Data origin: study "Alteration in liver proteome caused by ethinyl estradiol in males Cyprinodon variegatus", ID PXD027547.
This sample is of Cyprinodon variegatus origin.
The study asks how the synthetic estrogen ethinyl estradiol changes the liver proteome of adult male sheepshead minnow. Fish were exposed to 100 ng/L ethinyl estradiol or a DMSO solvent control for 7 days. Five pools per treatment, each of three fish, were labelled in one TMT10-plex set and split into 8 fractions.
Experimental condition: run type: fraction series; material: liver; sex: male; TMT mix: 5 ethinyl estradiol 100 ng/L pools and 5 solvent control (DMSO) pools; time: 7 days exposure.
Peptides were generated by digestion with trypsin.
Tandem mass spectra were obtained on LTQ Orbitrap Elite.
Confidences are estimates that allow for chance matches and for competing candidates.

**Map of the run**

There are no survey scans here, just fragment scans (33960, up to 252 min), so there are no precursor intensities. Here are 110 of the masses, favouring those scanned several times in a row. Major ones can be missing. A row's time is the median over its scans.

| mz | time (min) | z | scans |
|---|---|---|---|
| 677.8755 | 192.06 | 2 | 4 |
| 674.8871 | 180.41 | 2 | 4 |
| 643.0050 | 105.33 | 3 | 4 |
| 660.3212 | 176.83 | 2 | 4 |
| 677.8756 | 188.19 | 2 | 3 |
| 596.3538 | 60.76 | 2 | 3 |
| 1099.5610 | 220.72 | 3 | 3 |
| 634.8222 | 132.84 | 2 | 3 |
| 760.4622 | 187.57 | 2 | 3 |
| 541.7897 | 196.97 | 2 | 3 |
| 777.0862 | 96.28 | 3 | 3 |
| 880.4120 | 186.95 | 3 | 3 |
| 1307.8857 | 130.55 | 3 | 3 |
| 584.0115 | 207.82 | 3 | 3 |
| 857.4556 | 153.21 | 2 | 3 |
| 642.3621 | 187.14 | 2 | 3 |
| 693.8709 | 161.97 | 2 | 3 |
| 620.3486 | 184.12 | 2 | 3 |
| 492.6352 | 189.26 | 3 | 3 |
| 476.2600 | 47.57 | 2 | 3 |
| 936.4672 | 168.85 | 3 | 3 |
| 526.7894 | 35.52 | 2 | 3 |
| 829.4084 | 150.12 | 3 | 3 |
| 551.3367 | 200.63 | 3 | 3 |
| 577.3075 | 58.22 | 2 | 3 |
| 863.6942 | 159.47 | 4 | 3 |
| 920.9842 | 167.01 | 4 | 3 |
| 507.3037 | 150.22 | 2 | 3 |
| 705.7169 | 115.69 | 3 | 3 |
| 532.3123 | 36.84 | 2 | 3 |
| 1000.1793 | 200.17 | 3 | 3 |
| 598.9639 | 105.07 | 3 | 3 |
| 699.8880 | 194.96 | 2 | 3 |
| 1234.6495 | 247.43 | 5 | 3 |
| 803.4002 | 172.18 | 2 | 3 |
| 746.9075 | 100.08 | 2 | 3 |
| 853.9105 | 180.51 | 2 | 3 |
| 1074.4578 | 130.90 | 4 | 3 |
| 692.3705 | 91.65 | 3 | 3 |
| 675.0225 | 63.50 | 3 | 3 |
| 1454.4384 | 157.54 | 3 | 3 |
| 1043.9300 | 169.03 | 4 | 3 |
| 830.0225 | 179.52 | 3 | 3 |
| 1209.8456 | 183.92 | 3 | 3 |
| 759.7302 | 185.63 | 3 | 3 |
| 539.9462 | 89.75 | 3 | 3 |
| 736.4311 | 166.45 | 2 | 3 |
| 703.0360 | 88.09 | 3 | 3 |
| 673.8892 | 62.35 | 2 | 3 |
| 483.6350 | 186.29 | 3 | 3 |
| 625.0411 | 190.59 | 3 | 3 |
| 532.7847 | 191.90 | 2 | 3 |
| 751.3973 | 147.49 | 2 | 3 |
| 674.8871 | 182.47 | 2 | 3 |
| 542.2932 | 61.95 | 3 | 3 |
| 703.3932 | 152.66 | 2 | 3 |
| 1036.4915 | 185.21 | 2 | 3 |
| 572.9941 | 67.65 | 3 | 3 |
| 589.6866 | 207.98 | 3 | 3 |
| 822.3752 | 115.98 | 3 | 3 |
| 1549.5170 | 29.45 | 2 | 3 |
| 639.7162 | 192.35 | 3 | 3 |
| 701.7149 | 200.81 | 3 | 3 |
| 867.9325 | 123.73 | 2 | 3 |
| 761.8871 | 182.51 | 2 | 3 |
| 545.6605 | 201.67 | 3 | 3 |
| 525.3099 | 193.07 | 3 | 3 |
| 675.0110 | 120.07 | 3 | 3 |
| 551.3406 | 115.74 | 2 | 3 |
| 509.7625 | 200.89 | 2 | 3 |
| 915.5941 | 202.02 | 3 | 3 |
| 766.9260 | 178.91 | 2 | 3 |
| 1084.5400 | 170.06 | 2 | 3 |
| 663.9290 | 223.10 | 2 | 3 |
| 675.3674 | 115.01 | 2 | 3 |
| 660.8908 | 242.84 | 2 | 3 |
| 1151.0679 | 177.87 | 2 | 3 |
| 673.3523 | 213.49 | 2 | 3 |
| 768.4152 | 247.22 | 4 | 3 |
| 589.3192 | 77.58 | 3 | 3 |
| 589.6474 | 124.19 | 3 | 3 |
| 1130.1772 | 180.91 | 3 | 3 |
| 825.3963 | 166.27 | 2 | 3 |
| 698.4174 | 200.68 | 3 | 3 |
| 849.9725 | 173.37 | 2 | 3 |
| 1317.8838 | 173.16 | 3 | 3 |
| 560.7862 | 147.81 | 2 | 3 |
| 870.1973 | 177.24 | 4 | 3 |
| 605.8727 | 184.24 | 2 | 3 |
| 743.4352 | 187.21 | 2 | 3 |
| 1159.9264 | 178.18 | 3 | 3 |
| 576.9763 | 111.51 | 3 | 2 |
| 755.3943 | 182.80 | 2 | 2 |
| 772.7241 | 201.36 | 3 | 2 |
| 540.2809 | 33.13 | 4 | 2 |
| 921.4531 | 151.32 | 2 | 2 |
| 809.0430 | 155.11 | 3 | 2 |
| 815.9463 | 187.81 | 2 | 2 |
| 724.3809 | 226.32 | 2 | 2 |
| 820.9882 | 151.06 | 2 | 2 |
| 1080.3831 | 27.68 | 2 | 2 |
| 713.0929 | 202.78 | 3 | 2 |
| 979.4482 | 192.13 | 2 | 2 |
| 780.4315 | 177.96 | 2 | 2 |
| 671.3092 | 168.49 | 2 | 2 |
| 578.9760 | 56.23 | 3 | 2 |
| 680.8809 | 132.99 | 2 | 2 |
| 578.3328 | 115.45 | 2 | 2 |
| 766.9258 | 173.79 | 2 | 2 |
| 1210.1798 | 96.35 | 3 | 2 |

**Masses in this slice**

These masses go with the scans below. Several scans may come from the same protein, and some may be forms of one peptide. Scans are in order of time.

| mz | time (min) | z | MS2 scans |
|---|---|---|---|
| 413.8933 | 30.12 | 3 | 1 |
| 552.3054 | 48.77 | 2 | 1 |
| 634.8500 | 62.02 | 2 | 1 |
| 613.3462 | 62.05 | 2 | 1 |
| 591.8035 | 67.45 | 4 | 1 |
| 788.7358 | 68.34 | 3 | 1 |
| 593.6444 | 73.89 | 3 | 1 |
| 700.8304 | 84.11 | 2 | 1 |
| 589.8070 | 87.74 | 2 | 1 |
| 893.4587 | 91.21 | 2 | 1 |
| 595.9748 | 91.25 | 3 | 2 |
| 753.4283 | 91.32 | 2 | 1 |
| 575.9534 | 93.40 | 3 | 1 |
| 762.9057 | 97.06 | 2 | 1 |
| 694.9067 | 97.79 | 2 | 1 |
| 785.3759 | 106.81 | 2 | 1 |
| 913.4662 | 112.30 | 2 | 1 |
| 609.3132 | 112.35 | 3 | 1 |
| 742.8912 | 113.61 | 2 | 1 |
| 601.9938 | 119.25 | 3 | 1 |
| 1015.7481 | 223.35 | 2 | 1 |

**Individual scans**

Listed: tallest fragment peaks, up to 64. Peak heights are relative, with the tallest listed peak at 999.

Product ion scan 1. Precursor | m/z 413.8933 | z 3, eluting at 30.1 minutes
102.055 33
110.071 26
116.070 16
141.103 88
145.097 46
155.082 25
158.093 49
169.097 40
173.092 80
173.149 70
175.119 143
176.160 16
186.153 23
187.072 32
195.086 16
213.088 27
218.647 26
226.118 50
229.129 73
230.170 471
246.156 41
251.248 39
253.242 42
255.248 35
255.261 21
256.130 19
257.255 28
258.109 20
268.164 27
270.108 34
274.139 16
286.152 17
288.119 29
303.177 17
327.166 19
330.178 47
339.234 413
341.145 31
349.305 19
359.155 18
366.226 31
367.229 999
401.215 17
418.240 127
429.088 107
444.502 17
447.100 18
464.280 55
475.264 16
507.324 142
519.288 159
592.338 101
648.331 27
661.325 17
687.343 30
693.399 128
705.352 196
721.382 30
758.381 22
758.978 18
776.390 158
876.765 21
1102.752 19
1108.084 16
First choice: (tmt)-HPAGETATAR, probability 0.99
Protein: (S)-2-hydroxy-acid oxidase (A0A3Q2CDN7)
Peak labels: 175.119 y1 +R, 246.156 y2 +A, 418.240 y4 +AT, 519.288 y5 +T, 648.331 y6 +E, 705.352 y7 +G, 776.390 y8 +A, 367.229 b1 +(tmt)-H, 464.280 b2 +P, 268.164 b3++ +A, 592.338 b4 +G, 721.382 b5 +E, 158.093 y1-NH3, 229.129 y2-NH3, 330.178 y3-NH3, 401.215 y4-NH3, 687.343 y7-H2O, 758.381 y8-H2O, 339.234 a1, 507.324 a3, 141.103 internal PA-CO, 145.097 internal TA-CO, 155.082 internal TA-H2O, 169.097 internal PA, 173.092 internal TA, 187.072 internal GE, 226.118 internal PAG, 256.130 internal TAT-H2O, 258.109 internal AGE, 270.108 internal GET-H2O, 274.139 internal TAT, 288.119 internal GET, 359.155 internal AGET, 102.055 imm. E, 110.071 imm. H, 230.170 whole tag

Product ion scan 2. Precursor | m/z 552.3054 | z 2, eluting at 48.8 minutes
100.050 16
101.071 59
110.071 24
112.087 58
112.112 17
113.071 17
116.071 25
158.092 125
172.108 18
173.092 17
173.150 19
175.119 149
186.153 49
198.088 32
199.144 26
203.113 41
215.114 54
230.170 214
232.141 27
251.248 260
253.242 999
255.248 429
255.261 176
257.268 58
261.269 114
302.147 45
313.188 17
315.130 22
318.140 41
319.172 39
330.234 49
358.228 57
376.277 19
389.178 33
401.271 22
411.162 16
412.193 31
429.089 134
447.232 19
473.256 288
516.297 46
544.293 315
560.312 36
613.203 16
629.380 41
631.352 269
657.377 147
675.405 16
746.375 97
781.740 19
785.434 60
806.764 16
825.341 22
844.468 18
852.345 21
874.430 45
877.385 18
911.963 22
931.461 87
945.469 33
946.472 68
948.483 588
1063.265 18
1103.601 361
First choice: (tmt)-QDALQSGR, probability 0.99
Protein: Fructose-1,6-bisphosphatase 1 (A0A3Q2C6C7)
Peak labels: 175.119 y1 +R, 232.141 y2 +G, 319.172 y3 +S, 447.232 y4 +Q, 560.312 y5 +L, 631.352 y6 +A, 746.375 y7 +D, 358.228 b1 +(tmt)-Q, 473.256 b2 +D, 544.293 b3 +A, 657.377 b4 +L, 785.434 b5 +Q, 158.092 y1-NH3, 215.114 y2-NH3, 302.147 y3-NH3, 330.234 a1, 516.297 a3, 629.380 a4, 1103.601 p, 313.188 internal ALQ, 101.071 imm. Q, 112.087 imm. R-NH3, 230.170 whole tag

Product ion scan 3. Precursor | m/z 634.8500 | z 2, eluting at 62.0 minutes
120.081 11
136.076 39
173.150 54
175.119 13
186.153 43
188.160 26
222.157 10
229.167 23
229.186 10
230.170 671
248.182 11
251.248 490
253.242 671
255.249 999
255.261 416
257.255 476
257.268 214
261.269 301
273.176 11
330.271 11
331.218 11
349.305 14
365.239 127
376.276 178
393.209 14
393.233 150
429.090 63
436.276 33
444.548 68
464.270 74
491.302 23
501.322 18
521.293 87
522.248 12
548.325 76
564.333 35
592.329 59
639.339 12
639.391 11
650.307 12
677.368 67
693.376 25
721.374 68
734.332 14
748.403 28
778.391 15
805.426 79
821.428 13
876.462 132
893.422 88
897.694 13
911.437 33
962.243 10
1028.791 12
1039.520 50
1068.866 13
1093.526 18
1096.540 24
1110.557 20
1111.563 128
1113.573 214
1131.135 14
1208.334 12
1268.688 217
First choice: (tmt)-YAGAEGDK(tmt), probability 0.99
Protein: Protein S100 (A0A3Q2DJY3)
Peak labels: 376.276 y1 +K(tmt), 491.302 y2 +D, 548.325 y3 +G, 677.368 y4 +E, 748.403 y5 +A, 805.426 y6 +G, 876.462 y7 +A, 393.233 b1 +(tmt)-Y, 464.270 b2 +A, 521.293 b3 +G, 592.329 b4 +A, 721.374 b5 +E, 778.391 b6 +G, 893.422 b7 +D, 365.239 a1, 436.276 a2, 564.333 a4, 693.376 a5, 1268.688 p, 136.076 imm. Y, 230.170 whole tag

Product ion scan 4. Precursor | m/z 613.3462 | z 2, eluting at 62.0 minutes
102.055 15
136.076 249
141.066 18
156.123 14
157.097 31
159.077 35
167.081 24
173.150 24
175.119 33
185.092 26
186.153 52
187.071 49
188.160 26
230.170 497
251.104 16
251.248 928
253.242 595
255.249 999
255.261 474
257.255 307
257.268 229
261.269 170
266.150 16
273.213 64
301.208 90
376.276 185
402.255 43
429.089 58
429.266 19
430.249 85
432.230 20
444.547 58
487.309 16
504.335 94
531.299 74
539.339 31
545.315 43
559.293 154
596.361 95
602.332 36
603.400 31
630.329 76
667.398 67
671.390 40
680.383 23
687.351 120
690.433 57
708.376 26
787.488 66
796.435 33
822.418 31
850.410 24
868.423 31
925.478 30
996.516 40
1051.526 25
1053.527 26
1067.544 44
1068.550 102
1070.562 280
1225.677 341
First choice: (tmt)-AEEAGYK(tmt), probability 0.99
Protein: (S)-2-hydroxy-acid oxidase (A0A3Q2CDN7)
Peak labels: 376.276 y1 +K(tmt), 539.339 y2 +Y, 596.361 y3 +G, 667.398 y4 +A, 796.435 y5 +E, 925.478 y6 +E, 301.208 b1 +(tmt)-A, 430.249 b2 +E, 559.293 b3 +E, 630.329 b4 +A, 687.351 b5 +G, 850.410 b6 +Y, 273.213 a1, 402.255 a2, 531.299 a3, 602.332 a4, 822.418 a6, 1225.677 p, 102.055 imm. E, 136.076 imm. Y, 230.170 whole tag

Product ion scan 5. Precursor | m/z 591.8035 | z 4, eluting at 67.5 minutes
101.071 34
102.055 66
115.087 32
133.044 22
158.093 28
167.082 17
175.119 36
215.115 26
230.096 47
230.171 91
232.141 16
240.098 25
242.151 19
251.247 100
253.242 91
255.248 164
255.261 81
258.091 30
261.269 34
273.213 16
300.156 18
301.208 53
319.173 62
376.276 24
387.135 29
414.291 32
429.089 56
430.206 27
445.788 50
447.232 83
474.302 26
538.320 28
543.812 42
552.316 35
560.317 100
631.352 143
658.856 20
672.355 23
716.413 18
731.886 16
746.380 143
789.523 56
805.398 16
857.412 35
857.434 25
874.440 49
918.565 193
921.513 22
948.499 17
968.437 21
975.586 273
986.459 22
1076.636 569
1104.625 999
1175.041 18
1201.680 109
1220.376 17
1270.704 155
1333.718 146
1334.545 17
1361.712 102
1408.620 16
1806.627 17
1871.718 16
Compared with scan 2, the neutral mass is about 1260.59 Da heavier. Shared peaks include that scan's y1, y2, y3, y4, y5, y6 and y7.
First choice: (tmt)-K(tmt)TTEGEPC(cam)EQDALQSGR, probability 0.99
Protein: Fructose-1,6-bisphosphatase 1 (A0A3Q2C6C7)
Peak labels: 175.119 y1 +R, 232.141 y2 +G, 319.173 y3 +S, 447.232 y4 +Q, 560.317 y5 +L, 631.352 y6 +A, 746.380 y7 +D, 874.440 y8 +Q, 789.523 b3 +(tmt)-K(tmt)TT, 918.565 b4 +E, 975.586 b5 +G, 1104.625 b6 +E, 1201.680 b7 +P, 1361.712 b8 +C(cam), 158.093 y1-NH3, 215.115 y2-NH3, 430.206 y4-NH3, 857.412 y8-NH3, 986.459 y9-NH3, 543.812 b6-H2O++, 672.355 b8-H2O++, 1076.636 a6, 1333.718 a8, 230.096 internal PC(cam)-CO, 242.151 internal LQ, 258.091 internal PC(cam), 300.156 internal DAL, 387.135 internal EPC(cam), 101.071 imm. Q, 102.055 imm. E, 133.044 imm. C(cam), 230.171 whole tag

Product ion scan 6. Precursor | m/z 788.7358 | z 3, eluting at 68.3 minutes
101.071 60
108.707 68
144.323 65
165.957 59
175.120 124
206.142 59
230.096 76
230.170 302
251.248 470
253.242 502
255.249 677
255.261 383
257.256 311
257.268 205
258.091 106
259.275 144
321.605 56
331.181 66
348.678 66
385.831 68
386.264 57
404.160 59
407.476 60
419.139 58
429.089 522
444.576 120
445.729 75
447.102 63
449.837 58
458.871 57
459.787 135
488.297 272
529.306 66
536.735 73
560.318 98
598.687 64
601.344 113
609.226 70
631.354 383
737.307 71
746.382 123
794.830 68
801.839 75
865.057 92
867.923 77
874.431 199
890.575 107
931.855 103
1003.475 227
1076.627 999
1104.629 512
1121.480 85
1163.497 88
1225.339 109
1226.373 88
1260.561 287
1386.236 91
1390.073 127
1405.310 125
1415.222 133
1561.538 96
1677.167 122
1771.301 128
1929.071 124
The same neutral mass as scan 5, at another charge. The peaks in common include scan 5's b6, y1, y5, y6, y7 and y8.
First choice: (tmt)-K(tmt)TTEGEPC(cam)EQDALQSGR, probability 0.99
Protein: Fructose-1,6-bisphosphatase 1 (A0A3Q2C6C7)
Peak labels: 175.120 y1 +R, 560.318 y5, 631.354 y6 +A, 746.382 y7 +D, 874.431 y8 +Q, 1003.475 y9 +E, 1163.497 y10 +C(cam), 1260.561 y11 +P, 459.787 b4++, 488.297 b5++ +G, 1104.629 b6 +E, 601.344 b7++ +P, 386.264 b3-H2O++, 1076.627 a6, 101.071 imm. Q, 230.170 whole tag

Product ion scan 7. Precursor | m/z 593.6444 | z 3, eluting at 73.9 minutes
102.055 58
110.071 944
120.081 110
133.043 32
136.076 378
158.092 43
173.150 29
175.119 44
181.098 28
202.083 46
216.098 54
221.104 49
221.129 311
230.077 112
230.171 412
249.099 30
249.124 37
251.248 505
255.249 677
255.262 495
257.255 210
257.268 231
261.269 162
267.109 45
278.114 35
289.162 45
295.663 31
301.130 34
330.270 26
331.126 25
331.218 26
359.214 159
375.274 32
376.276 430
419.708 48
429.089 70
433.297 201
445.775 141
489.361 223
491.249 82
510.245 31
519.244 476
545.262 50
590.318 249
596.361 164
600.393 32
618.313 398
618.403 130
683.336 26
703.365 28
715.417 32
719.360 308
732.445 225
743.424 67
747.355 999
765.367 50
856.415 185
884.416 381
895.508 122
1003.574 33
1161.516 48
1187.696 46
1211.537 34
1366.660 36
First choice: (tmt)-EC(cam)VEHYNEIK(tmt), probability 0.99
Protein: NADH dehydrogenase [ubiquinone] 1 alpha subcomplex subunit 10, mitochondrial (A0A3Q2E5M2)
Peak labels: 376.276 y1 +K(tmt), 489.361 y2 +I, 618.403 y3 +E, 732.445 y4 +N, 895.508 y5 +Y, 359.214 b1 +(tmt)-E, 519.244 b2 +C(cam), 618.313 b3 +V, 747.355 b4 +E, 884.416 b5 +H, 1161.516 b7 +YN, 600.393 y3-H2O, 715.417 y4-NH3, 331.218 a1, 491.249 a2, 590.318 a3, 719.360 a4, 856.415 a5, 249.099 internal EH-H2O, 267.109 internal EH, 278.114 internal YN, 301.130 internal HY, 102.055 imm. E, 110.071 imm. H, 133.043 imm. C(cam), 136.076 imm. Y, 230.171 whole tag

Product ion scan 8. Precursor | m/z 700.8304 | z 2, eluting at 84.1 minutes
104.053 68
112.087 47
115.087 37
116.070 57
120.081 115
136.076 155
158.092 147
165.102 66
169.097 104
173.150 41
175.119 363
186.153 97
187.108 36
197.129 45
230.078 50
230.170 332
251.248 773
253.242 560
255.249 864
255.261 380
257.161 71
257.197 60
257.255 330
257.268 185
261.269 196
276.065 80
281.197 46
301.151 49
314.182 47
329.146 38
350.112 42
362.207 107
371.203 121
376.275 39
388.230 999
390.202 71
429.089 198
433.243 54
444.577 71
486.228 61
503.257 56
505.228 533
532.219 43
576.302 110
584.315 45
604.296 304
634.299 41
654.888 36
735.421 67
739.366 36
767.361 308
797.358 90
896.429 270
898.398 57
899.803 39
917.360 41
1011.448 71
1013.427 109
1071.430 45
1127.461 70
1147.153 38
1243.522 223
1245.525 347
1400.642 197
First choice: (tmt)-C(cam)DVYMDGGVR, probability 0.99
Protein: (S)-2-hydroxy-acid oxidase (A0A3Q2CDN7)
Peak labels: 175.119 y1 +R, 388.230 y4 +GGV, 503.257 y5 +D, 634.299 y6 +M, 797.358 y7 +Y, 896.429 y8 +V, 1011.448 y9 +D, 390.202 b1 +(tmt)-C(cam), 505.228 b2 +D, 604.296 b3 +V, 767.361 b4 +Y, 898.398 b5 +M, 1013.427 b6 +D, 1127.461 b8 +GG, 158.092 y1-NH3, 257.161 y2-NH3, 314.182 y3-NH3, 371.203 y4-NH3, 486.228 y5-NH3, 362.207 a1, 576.302 a3, 739.366 a4, 1400.642 p, 230.078 internal DGG, 329.146 internal DGGV, 104.053 imm. M, 112.087 imm. R-NH3, 136.076 imm. Y, 230.170 whole tag

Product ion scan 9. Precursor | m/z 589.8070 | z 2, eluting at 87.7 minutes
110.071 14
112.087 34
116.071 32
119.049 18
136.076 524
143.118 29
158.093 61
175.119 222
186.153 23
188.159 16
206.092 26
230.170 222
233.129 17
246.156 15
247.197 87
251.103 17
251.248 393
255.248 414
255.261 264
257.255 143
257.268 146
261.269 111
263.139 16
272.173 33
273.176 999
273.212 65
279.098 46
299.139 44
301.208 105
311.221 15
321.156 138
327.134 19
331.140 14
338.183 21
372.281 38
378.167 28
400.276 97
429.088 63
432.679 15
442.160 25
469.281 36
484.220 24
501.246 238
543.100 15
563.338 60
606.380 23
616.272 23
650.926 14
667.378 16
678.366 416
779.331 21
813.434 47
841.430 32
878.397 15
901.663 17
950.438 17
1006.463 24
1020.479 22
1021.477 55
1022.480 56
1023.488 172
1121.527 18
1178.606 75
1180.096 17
First choice: (tmt)-AVYDYYR, probability 0.99
Protein: (S)-2-hydroxy-acid oxidase (A0A3Q2CDN7)
Peak labels: 175.119 y1 +R, 338.183 y2 +Y, 501.246 y3 +Y, 616.272 y4 +D, 779.331 y5 +Y, 878.397 y6 +V, 301.208 b1 +(tmt)-A, 400.276 b2 +V, 563.338 b3 +Y, 678.366 b4 +D, 841.430 b5 +Y, 158.093 y1-NH3, 321.156 y2-NH3, 484.220 y3-NH3, 273.212 a1, 372.281 a2, 813.434 a5, 1178.606 p, 378.167 internal VYD, 442.160 internal YDY, 112.087 imm. R-NH3, 136.076 imm. Y, 230.170 whole tag

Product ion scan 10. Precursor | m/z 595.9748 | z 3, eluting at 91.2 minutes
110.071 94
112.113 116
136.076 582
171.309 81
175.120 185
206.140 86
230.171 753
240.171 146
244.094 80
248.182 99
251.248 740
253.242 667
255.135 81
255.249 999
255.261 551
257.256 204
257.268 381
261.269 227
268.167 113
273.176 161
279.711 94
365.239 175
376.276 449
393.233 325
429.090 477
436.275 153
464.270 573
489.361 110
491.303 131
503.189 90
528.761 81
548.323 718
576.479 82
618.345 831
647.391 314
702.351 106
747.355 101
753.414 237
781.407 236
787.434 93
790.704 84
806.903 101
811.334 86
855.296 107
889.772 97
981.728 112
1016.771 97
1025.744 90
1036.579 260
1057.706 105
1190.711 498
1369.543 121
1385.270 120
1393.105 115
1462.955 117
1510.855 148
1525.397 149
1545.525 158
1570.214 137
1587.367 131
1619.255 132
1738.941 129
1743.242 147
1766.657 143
First choice: (tmt)-YAPGYNEDVGDK(tmt), probability 0.99
Protein: NADH dehydrogenase [ubiquinone] 1 alpha subcomplex subunit 10, mitochondrial (A0A3Q2E5M2)
Peak labels: 376.276 y1 +K(tmt), 491.303 y2 +D, 548.323 y3 +G, 647.391 y4 +V, 393.233 b1 +(tmt)-Y, 464.270 b2 +A, 618.345 b4 +PG, 781.407 b5 +Y, 365.239 a1, 436.275 a2, 753.414 a5, 136.076 imm. Y, 230.171 whole tag

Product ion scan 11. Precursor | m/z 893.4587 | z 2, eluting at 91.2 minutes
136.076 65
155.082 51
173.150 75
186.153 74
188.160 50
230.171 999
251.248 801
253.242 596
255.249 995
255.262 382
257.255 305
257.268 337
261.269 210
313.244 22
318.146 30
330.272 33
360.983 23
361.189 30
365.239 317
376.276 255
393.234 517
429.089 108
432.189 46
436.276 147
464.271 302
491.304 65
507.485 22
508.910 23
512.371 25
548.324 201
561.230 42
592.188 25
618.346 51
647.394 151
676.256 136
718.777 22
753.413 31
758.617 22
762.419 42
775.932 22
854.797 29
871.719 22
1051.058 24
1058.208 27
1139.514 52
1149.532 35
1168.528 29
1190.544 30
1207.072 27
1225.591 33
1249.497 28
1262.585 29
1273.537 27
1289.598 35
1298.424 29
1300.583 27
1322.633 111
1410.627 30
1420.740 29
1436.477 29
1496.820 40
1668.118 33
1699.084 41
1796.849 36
Same neutral mass as scan 10, at another charge and at about the same time. Recurring here: scan 10's b1, b2, b4, y1, y2, y3 and y4.
First choice: (tmt)-YAPGYNEDVGDK(tmt), probability 0.99
Protein: NADH dehydrogenase [ubiquinone] 1 alpha subcomplex subunit 10, mitochondrial (A0A3Q2E5M2)
Peak labels: 376.276 y1 +K(tmt), 491.304 y2 +D, 548.324 y3 +G, 647.394 y4 +V, 762.419 y5 +D, 1225.591 y9, 1322.633 y10 +P, 393.234 b1 +(tmt)-Y, 464.271 b2 +A, 618.346 b4 +PG, 1139.514 b8, 1410.627 b11 +VGD, 365.239 a1, 436.276 a2, 318.146 internal PGY, 432.189 internal PGYN, 561.230 internal PGYNE, 676.256 internal PGYNED, 136.076 imm. Y, 230.171 whole tag

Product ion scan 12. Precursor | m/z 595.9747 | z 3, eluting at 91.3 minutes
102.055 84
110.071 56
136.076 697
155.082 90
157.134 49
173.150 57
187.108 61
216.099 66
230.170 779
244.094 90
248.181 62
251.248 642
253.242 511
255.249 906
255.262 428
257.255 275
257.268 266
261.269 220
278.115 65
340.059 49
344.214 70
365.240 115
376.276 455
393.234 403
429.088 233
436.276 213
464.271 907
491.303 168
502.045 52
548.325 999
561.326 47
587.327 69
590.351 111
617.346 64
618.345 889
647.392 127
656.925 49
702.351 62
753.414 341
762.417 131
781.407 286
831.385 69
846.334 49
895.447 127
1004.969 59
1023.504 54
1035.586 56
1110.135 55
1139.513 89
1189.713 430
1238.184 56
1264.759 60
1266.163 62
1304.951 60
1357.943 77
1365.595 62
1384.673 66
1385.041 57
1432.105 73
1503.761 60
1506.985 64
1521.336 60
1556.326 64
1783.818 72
Same precursor as scan 10 and at about the same time. Recurring here: scan 10's b1, b2, b4, b5, y1, y2, y3 and y4.
First choice: (tmt)-YAPGYNEDVGDK(tmt), probability 0.99
Protein: NADH dehydrogenase [ubiquinone] 1 alpha subcomplex subunit 10, mitochondrial (A0A3Q2E5M2)
Peak labels: 376.276 y1 +K(tmt), 491.303 y2 +D, 548.325 y3 +G, 647.392 y4 +V, 762.417 y5 +D, 393.234 b1 +(tmt)-Y, 464.271 b2 +A, 561.326 b3 +P, 618.345 b4 +G, 781.407 b5 +Y, 895.447 b6 +N, 1139.513 b8 +ED, 365.240 a1, 436.276 a2, 590.351 a4, 753.414 a5, 155.082 internal PG, 216.099 internal NE-CO, 244.094 internal NE, 278.115 internal YN, 102.055 imm. E, 136.076 imm. Y, 230.170 whole tag

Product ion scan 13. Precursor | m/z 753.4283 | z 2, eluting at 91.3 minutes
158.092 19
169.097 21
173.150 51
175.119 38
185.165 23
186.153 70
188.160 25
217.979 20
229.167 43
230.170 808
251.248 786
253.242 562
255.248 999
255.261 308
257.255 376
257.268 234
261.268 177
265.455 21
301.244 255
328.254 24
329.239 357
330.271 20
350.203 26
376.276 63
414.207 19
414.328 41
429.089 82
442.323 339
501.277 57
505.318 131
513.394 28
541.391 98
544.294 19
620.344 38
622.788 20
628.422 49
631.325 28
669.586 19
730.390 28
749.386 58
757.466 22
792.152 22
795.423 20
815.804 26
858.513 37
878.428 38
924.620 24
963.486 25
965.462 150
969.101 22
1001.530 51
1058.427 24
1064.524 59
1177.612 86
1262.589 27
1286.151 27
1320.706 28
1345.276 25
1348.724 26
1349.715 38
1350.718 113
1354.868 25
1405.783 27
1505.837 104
First choice: (tmt)-VLVSEEDEK(tmt), probability 0.99
Protein: Fructose-1,6-bisphosphatase 1 (A0A3Q2C6C7)
Peak labels: 376.276 y1 +K(tmt), 505.318 y2 +E, 620.344 y3 +D, 749.386 y4 +E, 878.428 y5 +E, 965.462 y6 +S, 1064.524 y7 +V, 1177.612 y8 +L, 329.239 b1 +(tmt)-V, 442.323 b2 +L, 541.391 b3 +V, 628.422 b4 +S, 757.466 b5 +E, 1001.530 b7 +ED, 301.244 a1, 414.328 a2, 513.394 a3, 1505.837 p, 230.170 whole tag

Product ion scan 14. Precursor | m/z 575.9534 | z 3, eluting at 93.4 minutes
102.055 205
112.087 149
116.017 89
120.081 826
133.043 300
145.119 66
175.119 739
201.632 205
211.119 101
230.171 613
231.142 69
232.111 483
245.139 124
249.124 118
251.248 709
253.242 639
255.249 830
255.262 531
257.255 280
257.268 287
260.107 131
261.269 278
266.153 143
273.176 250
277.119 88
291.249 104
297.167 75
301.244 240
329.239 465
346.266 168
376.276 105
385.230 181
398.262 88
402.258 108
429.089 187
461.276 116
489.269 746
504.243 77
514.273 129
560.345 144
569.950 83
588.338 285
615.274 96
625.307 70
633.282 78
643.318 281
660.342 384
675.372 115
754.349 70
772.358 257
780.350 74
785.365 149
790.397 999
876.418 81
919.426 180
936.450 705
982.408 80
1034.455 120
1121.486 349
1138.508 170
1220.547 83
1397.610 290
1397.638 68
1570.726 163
First choice: (tmt)-VC(cam)VSDFEEEARR, probability 0.99
Protein: (S)-2-hydroxy-acid oxidase (A0A3Q2CDN7)
Peak labels: 175.119 y1 +R, 402.258 y3 +AR, 201.632 y3++, 266.153 y4++ +E, 660.342 y5 +E, 936.450 y7 +FE, 1138.508 y9 +SD, 1397.610 y11 +C(cam)V, 329.239 b1 +(tmt)-V, 489.269 b2 +C(cam), 588.338 b3 +V, 675.372 b4 +S, 790.397 b5 +D, 385.230 y3-NH3, 514.273 y4-NH3, 643.318 y5-NH3, 772.358 y6-NH3, 919.426 y7-NH3, 1034.455 y8-NH3, 1121.486 y9-NH3, 1220.547 y10-NH3, 301.244 a1, 461.276 a2, 560.345 a3, 569.950 p-H2O+++, 232.111 internal C(cam)V-CO, 249.124 internal FE-CO, 260.107 internal C(cam)V, 277.119 internal FE, 102.055 imm. E, 112.087 imm. R-NH3, 120.081 imm. F, 133.043 imm. C(cam), 230.171 whole tag

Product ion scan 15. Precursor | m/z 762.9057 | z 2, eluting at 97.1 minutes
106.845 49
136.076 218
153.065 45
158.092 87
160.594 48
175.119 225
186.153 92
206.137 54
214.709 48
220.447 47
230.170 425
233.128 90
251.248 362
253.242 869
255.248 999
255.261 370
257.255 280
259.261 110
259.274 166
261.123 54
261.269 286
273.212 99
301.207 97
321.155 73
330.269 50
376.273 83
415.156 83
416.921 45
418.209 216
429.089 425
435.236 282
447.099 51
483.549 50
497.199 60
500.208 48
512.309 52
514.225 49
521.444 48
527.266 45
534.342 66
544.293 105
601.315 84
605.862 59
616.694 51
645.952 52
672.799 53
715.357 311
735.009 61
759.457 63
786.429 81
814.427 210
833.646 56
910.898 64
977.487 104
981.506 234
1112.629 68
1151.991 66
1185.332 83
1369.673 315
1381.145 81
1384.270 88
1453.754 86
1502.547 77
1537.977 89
First choice: (tmt)-AQDGNVYIPYR, probability 0.99
Protein: Metalloendopeptidase (A0A3Q2D018)
Peak labels: 175.119 y1 +R, 435.236 y3 +PY, 981.506 y8, 301.207 b1 +(tmt)-A, 544.293 b3 +QD, 601.315 b4 +G, 715.357 b5 +N, 814.427 b6 +V, 977.487 b7 +Y, 158.092 y1-NH3, 321.155 y2-NH3, 418.209 y3-NH3, 527.266 b3-NH3, 273.212 a1, 786.429 a6, 415.156 internal QDGN, 136.076 imm. Y, 230.170 whole tag

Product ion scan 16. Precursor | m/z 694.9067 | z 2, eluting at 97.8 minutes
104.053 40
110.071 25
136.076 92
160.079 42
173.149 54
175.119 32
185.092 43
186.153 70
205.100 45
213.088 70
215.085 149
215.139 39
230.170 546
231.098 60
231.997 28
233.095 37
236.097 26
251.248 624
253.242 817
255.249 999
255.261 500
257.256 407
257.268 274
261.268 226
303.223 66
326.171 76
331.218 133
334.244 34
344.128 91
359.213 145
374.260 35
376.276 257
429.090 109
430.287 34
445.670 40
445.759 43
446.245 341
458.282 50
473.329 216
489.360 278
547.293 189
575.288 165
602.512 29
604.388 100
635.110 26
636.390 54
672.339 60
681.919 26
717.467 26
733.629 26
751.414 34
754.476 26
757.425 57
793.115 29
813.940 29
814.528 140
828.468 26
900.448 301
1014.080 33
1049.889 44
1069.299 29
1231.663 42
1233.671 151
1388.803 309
First choice: (tmt)-TDEPIDIK(tmt), probability 0.95
Protein: Succinate dehydrogenase assembly factor 2, mitochondrial (SDHAF2, A0A3Q2DV63)
Peak labels: 376.276 y1 +K(tmt), 489.360 y2 +I, 604.388 y3 +D, 717.467 y4 +I, 814.528 y5 +P, 331.218 b1 +(tmt)-T, 446.245 b2 +D, 575.288 b3 +E, 672.339 b4 +P, 900.448 b6 +ID, 303.223 a1, 547.293 a3, 1388.803 p, 326.171 internal PID, 230.170 whole tag

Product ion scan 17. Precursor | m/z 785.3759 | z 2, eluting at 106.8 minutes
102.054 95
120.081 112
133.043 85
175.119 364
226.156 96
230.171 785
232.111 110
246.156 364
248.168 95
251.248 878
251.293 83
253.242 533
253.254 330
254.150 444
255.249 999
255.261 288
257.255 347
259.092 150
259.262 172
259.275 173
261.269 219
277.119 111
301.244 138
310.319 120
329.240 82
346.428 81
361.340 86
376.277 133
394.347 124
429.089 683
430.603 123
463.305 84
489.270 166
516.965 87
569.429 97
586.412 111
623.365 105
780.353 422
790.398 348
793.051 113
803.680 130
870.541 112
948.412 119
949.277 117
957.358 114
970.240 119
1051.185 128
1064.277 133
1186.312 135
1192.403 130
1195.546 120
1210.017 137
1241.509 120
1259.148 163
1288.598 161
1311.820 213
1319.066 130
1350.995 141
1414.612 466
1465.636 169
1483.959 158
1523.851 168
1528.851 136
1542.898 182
Against scan 14, the neutral mass is about 156.10 Da lighter. Recurring here: that scan's b1, b2, b5 and y1. Shifted by that mass: scan 14's y3 to 246.156 (y2 here), y7 to 780.353 (y6 here), y11 to 1241.509 (y10 here).
First choice: (tmt)-VC(cam)VSDFEEEAR, probability 0.99
Protein: (S)-2-hydroxy-acid oxidase (A0A3Q2CDN7)
Peak labels: 175.119 y1 +R, 246.156 y2 +A, 780.353 y6, 1241.509 y10, 329.240 b1 +(tmt)-V, 489.270 b2 +C(cam), 790.398 b5 +VSD, 1195.546 b8 +FEE, 301.244 a1, 102.054 imm. E, 120.081 imm. F, 133.043 imm. C(cam), 230.171 whole tag

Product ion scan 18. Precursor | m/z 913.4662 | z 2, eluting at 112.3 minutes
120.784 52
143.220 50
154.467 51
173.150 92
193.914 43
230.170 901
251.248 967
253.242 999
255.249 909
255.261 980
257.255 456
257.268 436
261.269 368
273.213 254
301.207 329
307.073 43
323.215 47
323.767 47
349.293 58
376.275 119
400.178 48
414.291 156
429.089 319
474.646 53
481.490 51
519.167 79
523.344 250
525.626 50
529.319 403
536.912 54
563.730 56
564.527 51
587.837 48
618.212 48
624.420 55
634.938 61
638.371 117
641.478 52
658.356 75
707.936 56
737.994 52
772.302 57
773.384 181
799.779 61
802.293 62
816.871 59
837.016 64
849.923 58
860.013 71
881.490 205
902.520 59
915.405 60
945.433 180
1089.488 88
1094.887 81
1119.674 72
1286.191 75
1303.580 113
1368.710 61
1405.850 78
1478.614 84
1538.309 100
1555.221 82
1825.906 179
First choice: (tmt)-ALDEDGDGSVDFK(tmt), probability 0.99
Protein: Protein S100 (A0A3Q2DJY3)
Peak labels: 376.275 y1 +K(tmt), 523.344 y2 +F, 638.371 y3 +D, 881.490 y6 +GSV, 301.207 b1 +(tmt)-A, 414.291 b2 +L, 529.319 b3 +D, 658.356 b4 +E, 773.384 b5 +D, 945.433 b7 +GD, 1089.488 b9 +GS, 1303.580 b11 +VD, 273.213 a1, 230.170 whole tag

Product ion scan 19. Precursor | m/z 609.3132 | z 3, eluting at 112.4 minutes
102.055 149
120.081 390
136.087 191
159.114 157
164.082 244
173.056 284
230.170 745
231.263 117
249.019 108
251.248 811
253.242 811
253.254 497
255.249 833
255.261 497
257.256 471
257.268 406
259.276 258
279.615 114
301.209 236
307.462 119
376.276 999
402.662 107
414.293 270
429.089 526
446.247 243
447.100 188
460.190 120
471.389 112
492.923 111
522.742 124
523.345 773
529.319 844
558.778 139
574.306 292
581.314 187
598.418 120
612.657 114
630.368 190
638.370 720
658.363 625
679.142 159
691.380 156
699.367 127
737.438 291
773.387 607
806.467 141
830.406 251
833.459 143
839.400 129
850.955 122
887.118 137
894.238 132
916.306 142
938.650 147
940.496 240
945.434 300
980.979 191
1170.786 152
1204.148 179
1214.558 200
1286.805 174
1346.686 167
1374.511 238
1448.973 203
The same neutral mass as scan 18, in a different charge state and at about the same time. The peaks in common include scan 18's b2, b3, b4, b5, b7, y1, y2 and y3.
First choice: (tmt)-ALDEDGDGSVDFK(tmt), probability 0.99
Protein: Protein S100 (A0A3Q2DJY3)
Peak labels: 376.276 y1 +K(tmt), 523.345 y2 +F, 638.370 y3 +D, 737.438 y4 +V, 301.209 b1 +(tmt)-A, 414.293 b2 +L, 529.319 b3 +D, 658.363 b4 +E, 773.387 b5 +D, 830.406 b6 +G, 945.434 b7 +D, 806.467 y5-H2O, 630.368 a4, 102.055 imm. E, 120.081 imm. F, 230.170 whole tag

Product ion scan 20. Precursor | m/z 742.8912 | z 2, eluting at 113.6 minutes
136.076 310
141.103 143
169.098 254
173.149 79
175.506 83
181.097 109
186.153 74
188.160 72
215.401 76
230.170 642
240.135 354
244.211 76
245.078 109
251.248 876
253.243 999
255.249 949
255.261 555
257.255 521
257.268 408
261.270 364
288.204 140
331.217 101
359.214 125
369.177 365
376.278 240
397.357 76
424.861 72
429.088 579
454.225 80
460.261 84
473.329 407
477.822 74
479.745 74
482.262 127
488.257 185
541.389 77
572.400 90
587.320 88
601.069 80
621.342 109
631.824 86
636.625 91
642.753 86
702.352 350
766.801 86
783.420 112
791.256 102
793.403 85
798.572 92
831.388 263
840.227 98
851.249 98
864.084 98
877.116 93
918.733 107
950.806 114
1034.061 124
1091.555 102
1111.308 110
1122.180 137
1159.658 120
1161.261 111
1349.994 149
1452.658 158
First choice: (tmt)-EEVDEFMK(tmt), probability 0.90
Protein: Protein S100 (A0A3Q2DJY3)
Peak labels: 376.278 y1 +K(tmt), 783.420 y4 +EFM, 359.214 b1 +(tmt)-E, 488.257 b2 +E, 587.320 b3 +V, 702.352 b4 +D, 831.388 b5 +E, 331.217 a1, 460.261 a2, 230.170 whole tag

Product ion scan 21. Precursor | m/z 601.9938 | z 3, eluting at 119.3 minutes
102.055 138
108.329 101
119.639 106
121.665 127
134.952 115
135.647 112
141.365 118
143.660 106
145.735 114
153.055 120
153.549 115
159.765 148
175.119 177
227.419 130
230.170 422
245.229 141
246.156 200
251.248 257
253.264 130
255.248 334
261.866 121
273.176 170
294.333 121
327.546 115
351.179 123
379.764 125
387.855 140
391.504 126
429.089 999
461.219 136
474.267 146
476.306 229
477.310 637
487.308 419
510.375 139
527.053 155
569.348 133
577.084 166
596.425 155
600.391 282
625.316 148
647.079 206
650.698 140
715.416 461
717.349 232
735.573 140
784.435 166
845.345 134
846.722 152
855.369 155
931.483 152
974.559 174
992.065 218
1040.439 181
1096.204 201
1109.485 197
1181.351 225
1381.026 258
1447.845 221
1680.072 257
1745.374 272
First choice: (tmt)-VSALDSATLDQVEAR, probability 0.99
Protein: Dynactin 2 (p50) (A0A3Q2DYF6)
Peak labels: 175.119 y1 +R, 246.156 y2 +A, 474.267 y4 +VE, 717.349 y6 +DQ, 931.483 y8 +TL, 487.308 b3 +(tmt)-VSA, 600.391 b4 +L, 715.416 b5 +D, 784.435 b6-H2O, 102.055 imm. E, 230.170 whole tag

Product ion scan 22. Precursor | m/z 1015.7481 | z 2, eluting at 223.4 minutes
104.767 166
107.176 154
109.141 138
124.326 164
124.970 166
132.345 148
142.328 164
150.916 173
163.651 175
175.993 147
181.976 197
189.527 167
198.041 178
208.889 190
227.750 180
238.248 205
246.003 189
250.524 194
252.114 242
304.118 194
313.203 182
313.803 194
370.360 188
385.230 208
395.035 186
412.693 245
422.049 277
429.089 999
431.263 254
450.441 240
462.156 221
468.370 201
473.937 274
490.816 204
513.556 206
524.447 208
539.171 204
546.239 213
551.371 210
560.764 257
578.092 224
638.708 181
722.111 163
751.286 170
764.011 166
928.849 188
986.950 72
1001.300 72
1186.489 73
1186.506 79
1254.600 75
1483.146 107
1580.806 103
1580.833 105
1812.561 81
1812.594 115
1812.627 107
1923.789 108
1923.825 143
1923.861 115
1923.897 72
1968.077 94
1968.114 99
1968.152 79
First choice: none found

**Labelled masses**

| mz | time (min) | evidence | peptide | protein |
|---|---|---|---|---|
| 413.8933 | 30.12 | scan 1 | (tmt)-HPAGETATAR | (S)-2-hydroxy-acid oxidase (A0A3Q2CDN7) |
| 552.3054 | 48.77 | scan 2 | (tmt)-QDALQSGR | Fructose-1,6-bisphosphatase 1 (A0A3Q2C6C7) |
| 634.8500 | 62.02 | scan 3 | (tmt)-YAGAEGDK(tmt) | Protein S100 (A0A3Q2DJY3) |
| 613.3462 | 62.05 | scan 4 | (tmt)-AEEAGYK(tmt) | (S)-2-hydroxy-acid oxidase (A0A3Q2CDN7) |
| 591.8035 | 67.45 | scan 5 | (tmt)-K(tmt)TTEGEPC(cam)EQDALQSGR | Fructose-1,6-bisphosphatase 1 (A0A3Q2C6C7) |
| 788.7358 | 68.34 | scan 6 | (tmt)-K(tmt)TTEGEPC(cam)EQDALQSGR | Fructose-1,6-bisphosphatase 1 (A0A3Q2C6C7) |
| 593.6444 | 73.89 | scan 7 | (tmt)-EC(cam)VEHYNEIK(tmt) | NADH dehydrogenase [ubiquinone] 1 alpha subcomplex subunit 10, mitochondrial (A0A3Q2E5M2) |
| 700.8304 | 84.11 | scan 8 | (tmt)-C(cam)DVYMDGGVR | (S)-2-hydroxy-acid oxidase (A0A3Q2CDN7) |
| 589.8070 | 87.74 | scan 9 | (tmt)-AVYDYYR | (S)-2-hydroxy-acid oxidase (A0A3Q2CDN7) |
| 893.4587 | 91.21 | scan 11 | (tmt)-YAPGYNEDVGDK(tmt) | NADH dehydrogenase [ubiquinone] 1 alpha subcomplex subunit 10, mitochondrial (A0A3Q2E5M2) |
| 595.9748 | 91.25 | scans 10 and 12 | (tmt)-YAPGYNEDVGDK(tmt) | NADH dehydrogenase [ubiquinone] 1 alpha subcomplex subunit 10, mitochondrial (A0A3Q2E5M2) |
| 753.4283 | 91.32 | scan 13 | (tmt)-VLVSEEDEK(tmt) | Fructose-1,6-bisphosphatase 1 (A0A3Q2C6C7) |
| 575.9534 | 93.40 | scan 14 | (tmt)-VC(cam)VSDFEEEARR | (S)-2-hydroxy-acid oxidase (A0A3Q2CDN7) |
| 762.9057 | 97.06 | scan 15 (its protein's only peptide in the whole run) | (tmt)-AQDGNVYIPYR | Metalloendopeptidase (A0A3Q2D018) (rests on one peptide) |
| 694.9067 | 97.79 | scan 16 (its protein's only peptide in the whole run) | (tmt)-TDEPIDIK(tmt) | SDHAF2 (rests on one peptide) |
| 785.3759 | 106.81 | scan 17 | (tmt)-VC(cam)VSDFEEEAR | (S)-2-hydroxy-acid oxidase (A0A3Q2CDN7) |
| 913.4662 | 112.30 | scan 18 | (tmt)-ALDEDGDGSVDFK(tmt) | Protein S100 (A0A3Q2DJY3) |
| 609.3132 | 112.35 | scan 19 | (tmt)-ALDEDGDGSVDFK(tmt) | Protein S100 (A0A3Q2DJY3) |
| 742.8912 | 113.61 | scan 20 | (tmt)-EEVDEFMK(tmt) | Protein S100 (A0A3Q2DJY3) |
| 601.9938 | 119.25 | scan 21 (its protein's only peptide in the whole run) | (tmt)-VSALDSATLDQVEAR | Dynactin 2 (p50) (A0A3Q2DYF6) (rests on one peptide) |
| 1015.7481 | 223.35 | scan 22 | unknown | - |

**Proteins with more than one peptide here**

- Scans 1, 4, 8, 9, 14 and 17: 6 peptides of (S)-2-hydroxy-acid oxidase (A0A3Q2CDN7). These scans cover residues 6-17, 22-28, 87-96, 152-158 and 290-299 of its 374 residues.
- Scans 2, 5, 6 and 13: 3 peptides of Fructose-1,6-bisphosphatase 1 (A0A3Q2C6C7). These scans cover residues 117-125 and 165-181 of its 360 residues.
- Scans 3, 18, 19 and 20: 3 peptides of Protein S100 (A0A3Q2DJY3). These scans cover residues 18-25 and 49-69 of its 86 residues.
- Scans 7, 10, 11 and 12: 2 peptides of NADH dehydrogenase [ubiquinone] 1 alpha subcomplex subunit 10, mitochondrial (A0A3Q2E5M2). These scans cover residues 182-191 and 339-350 of its 355 residues.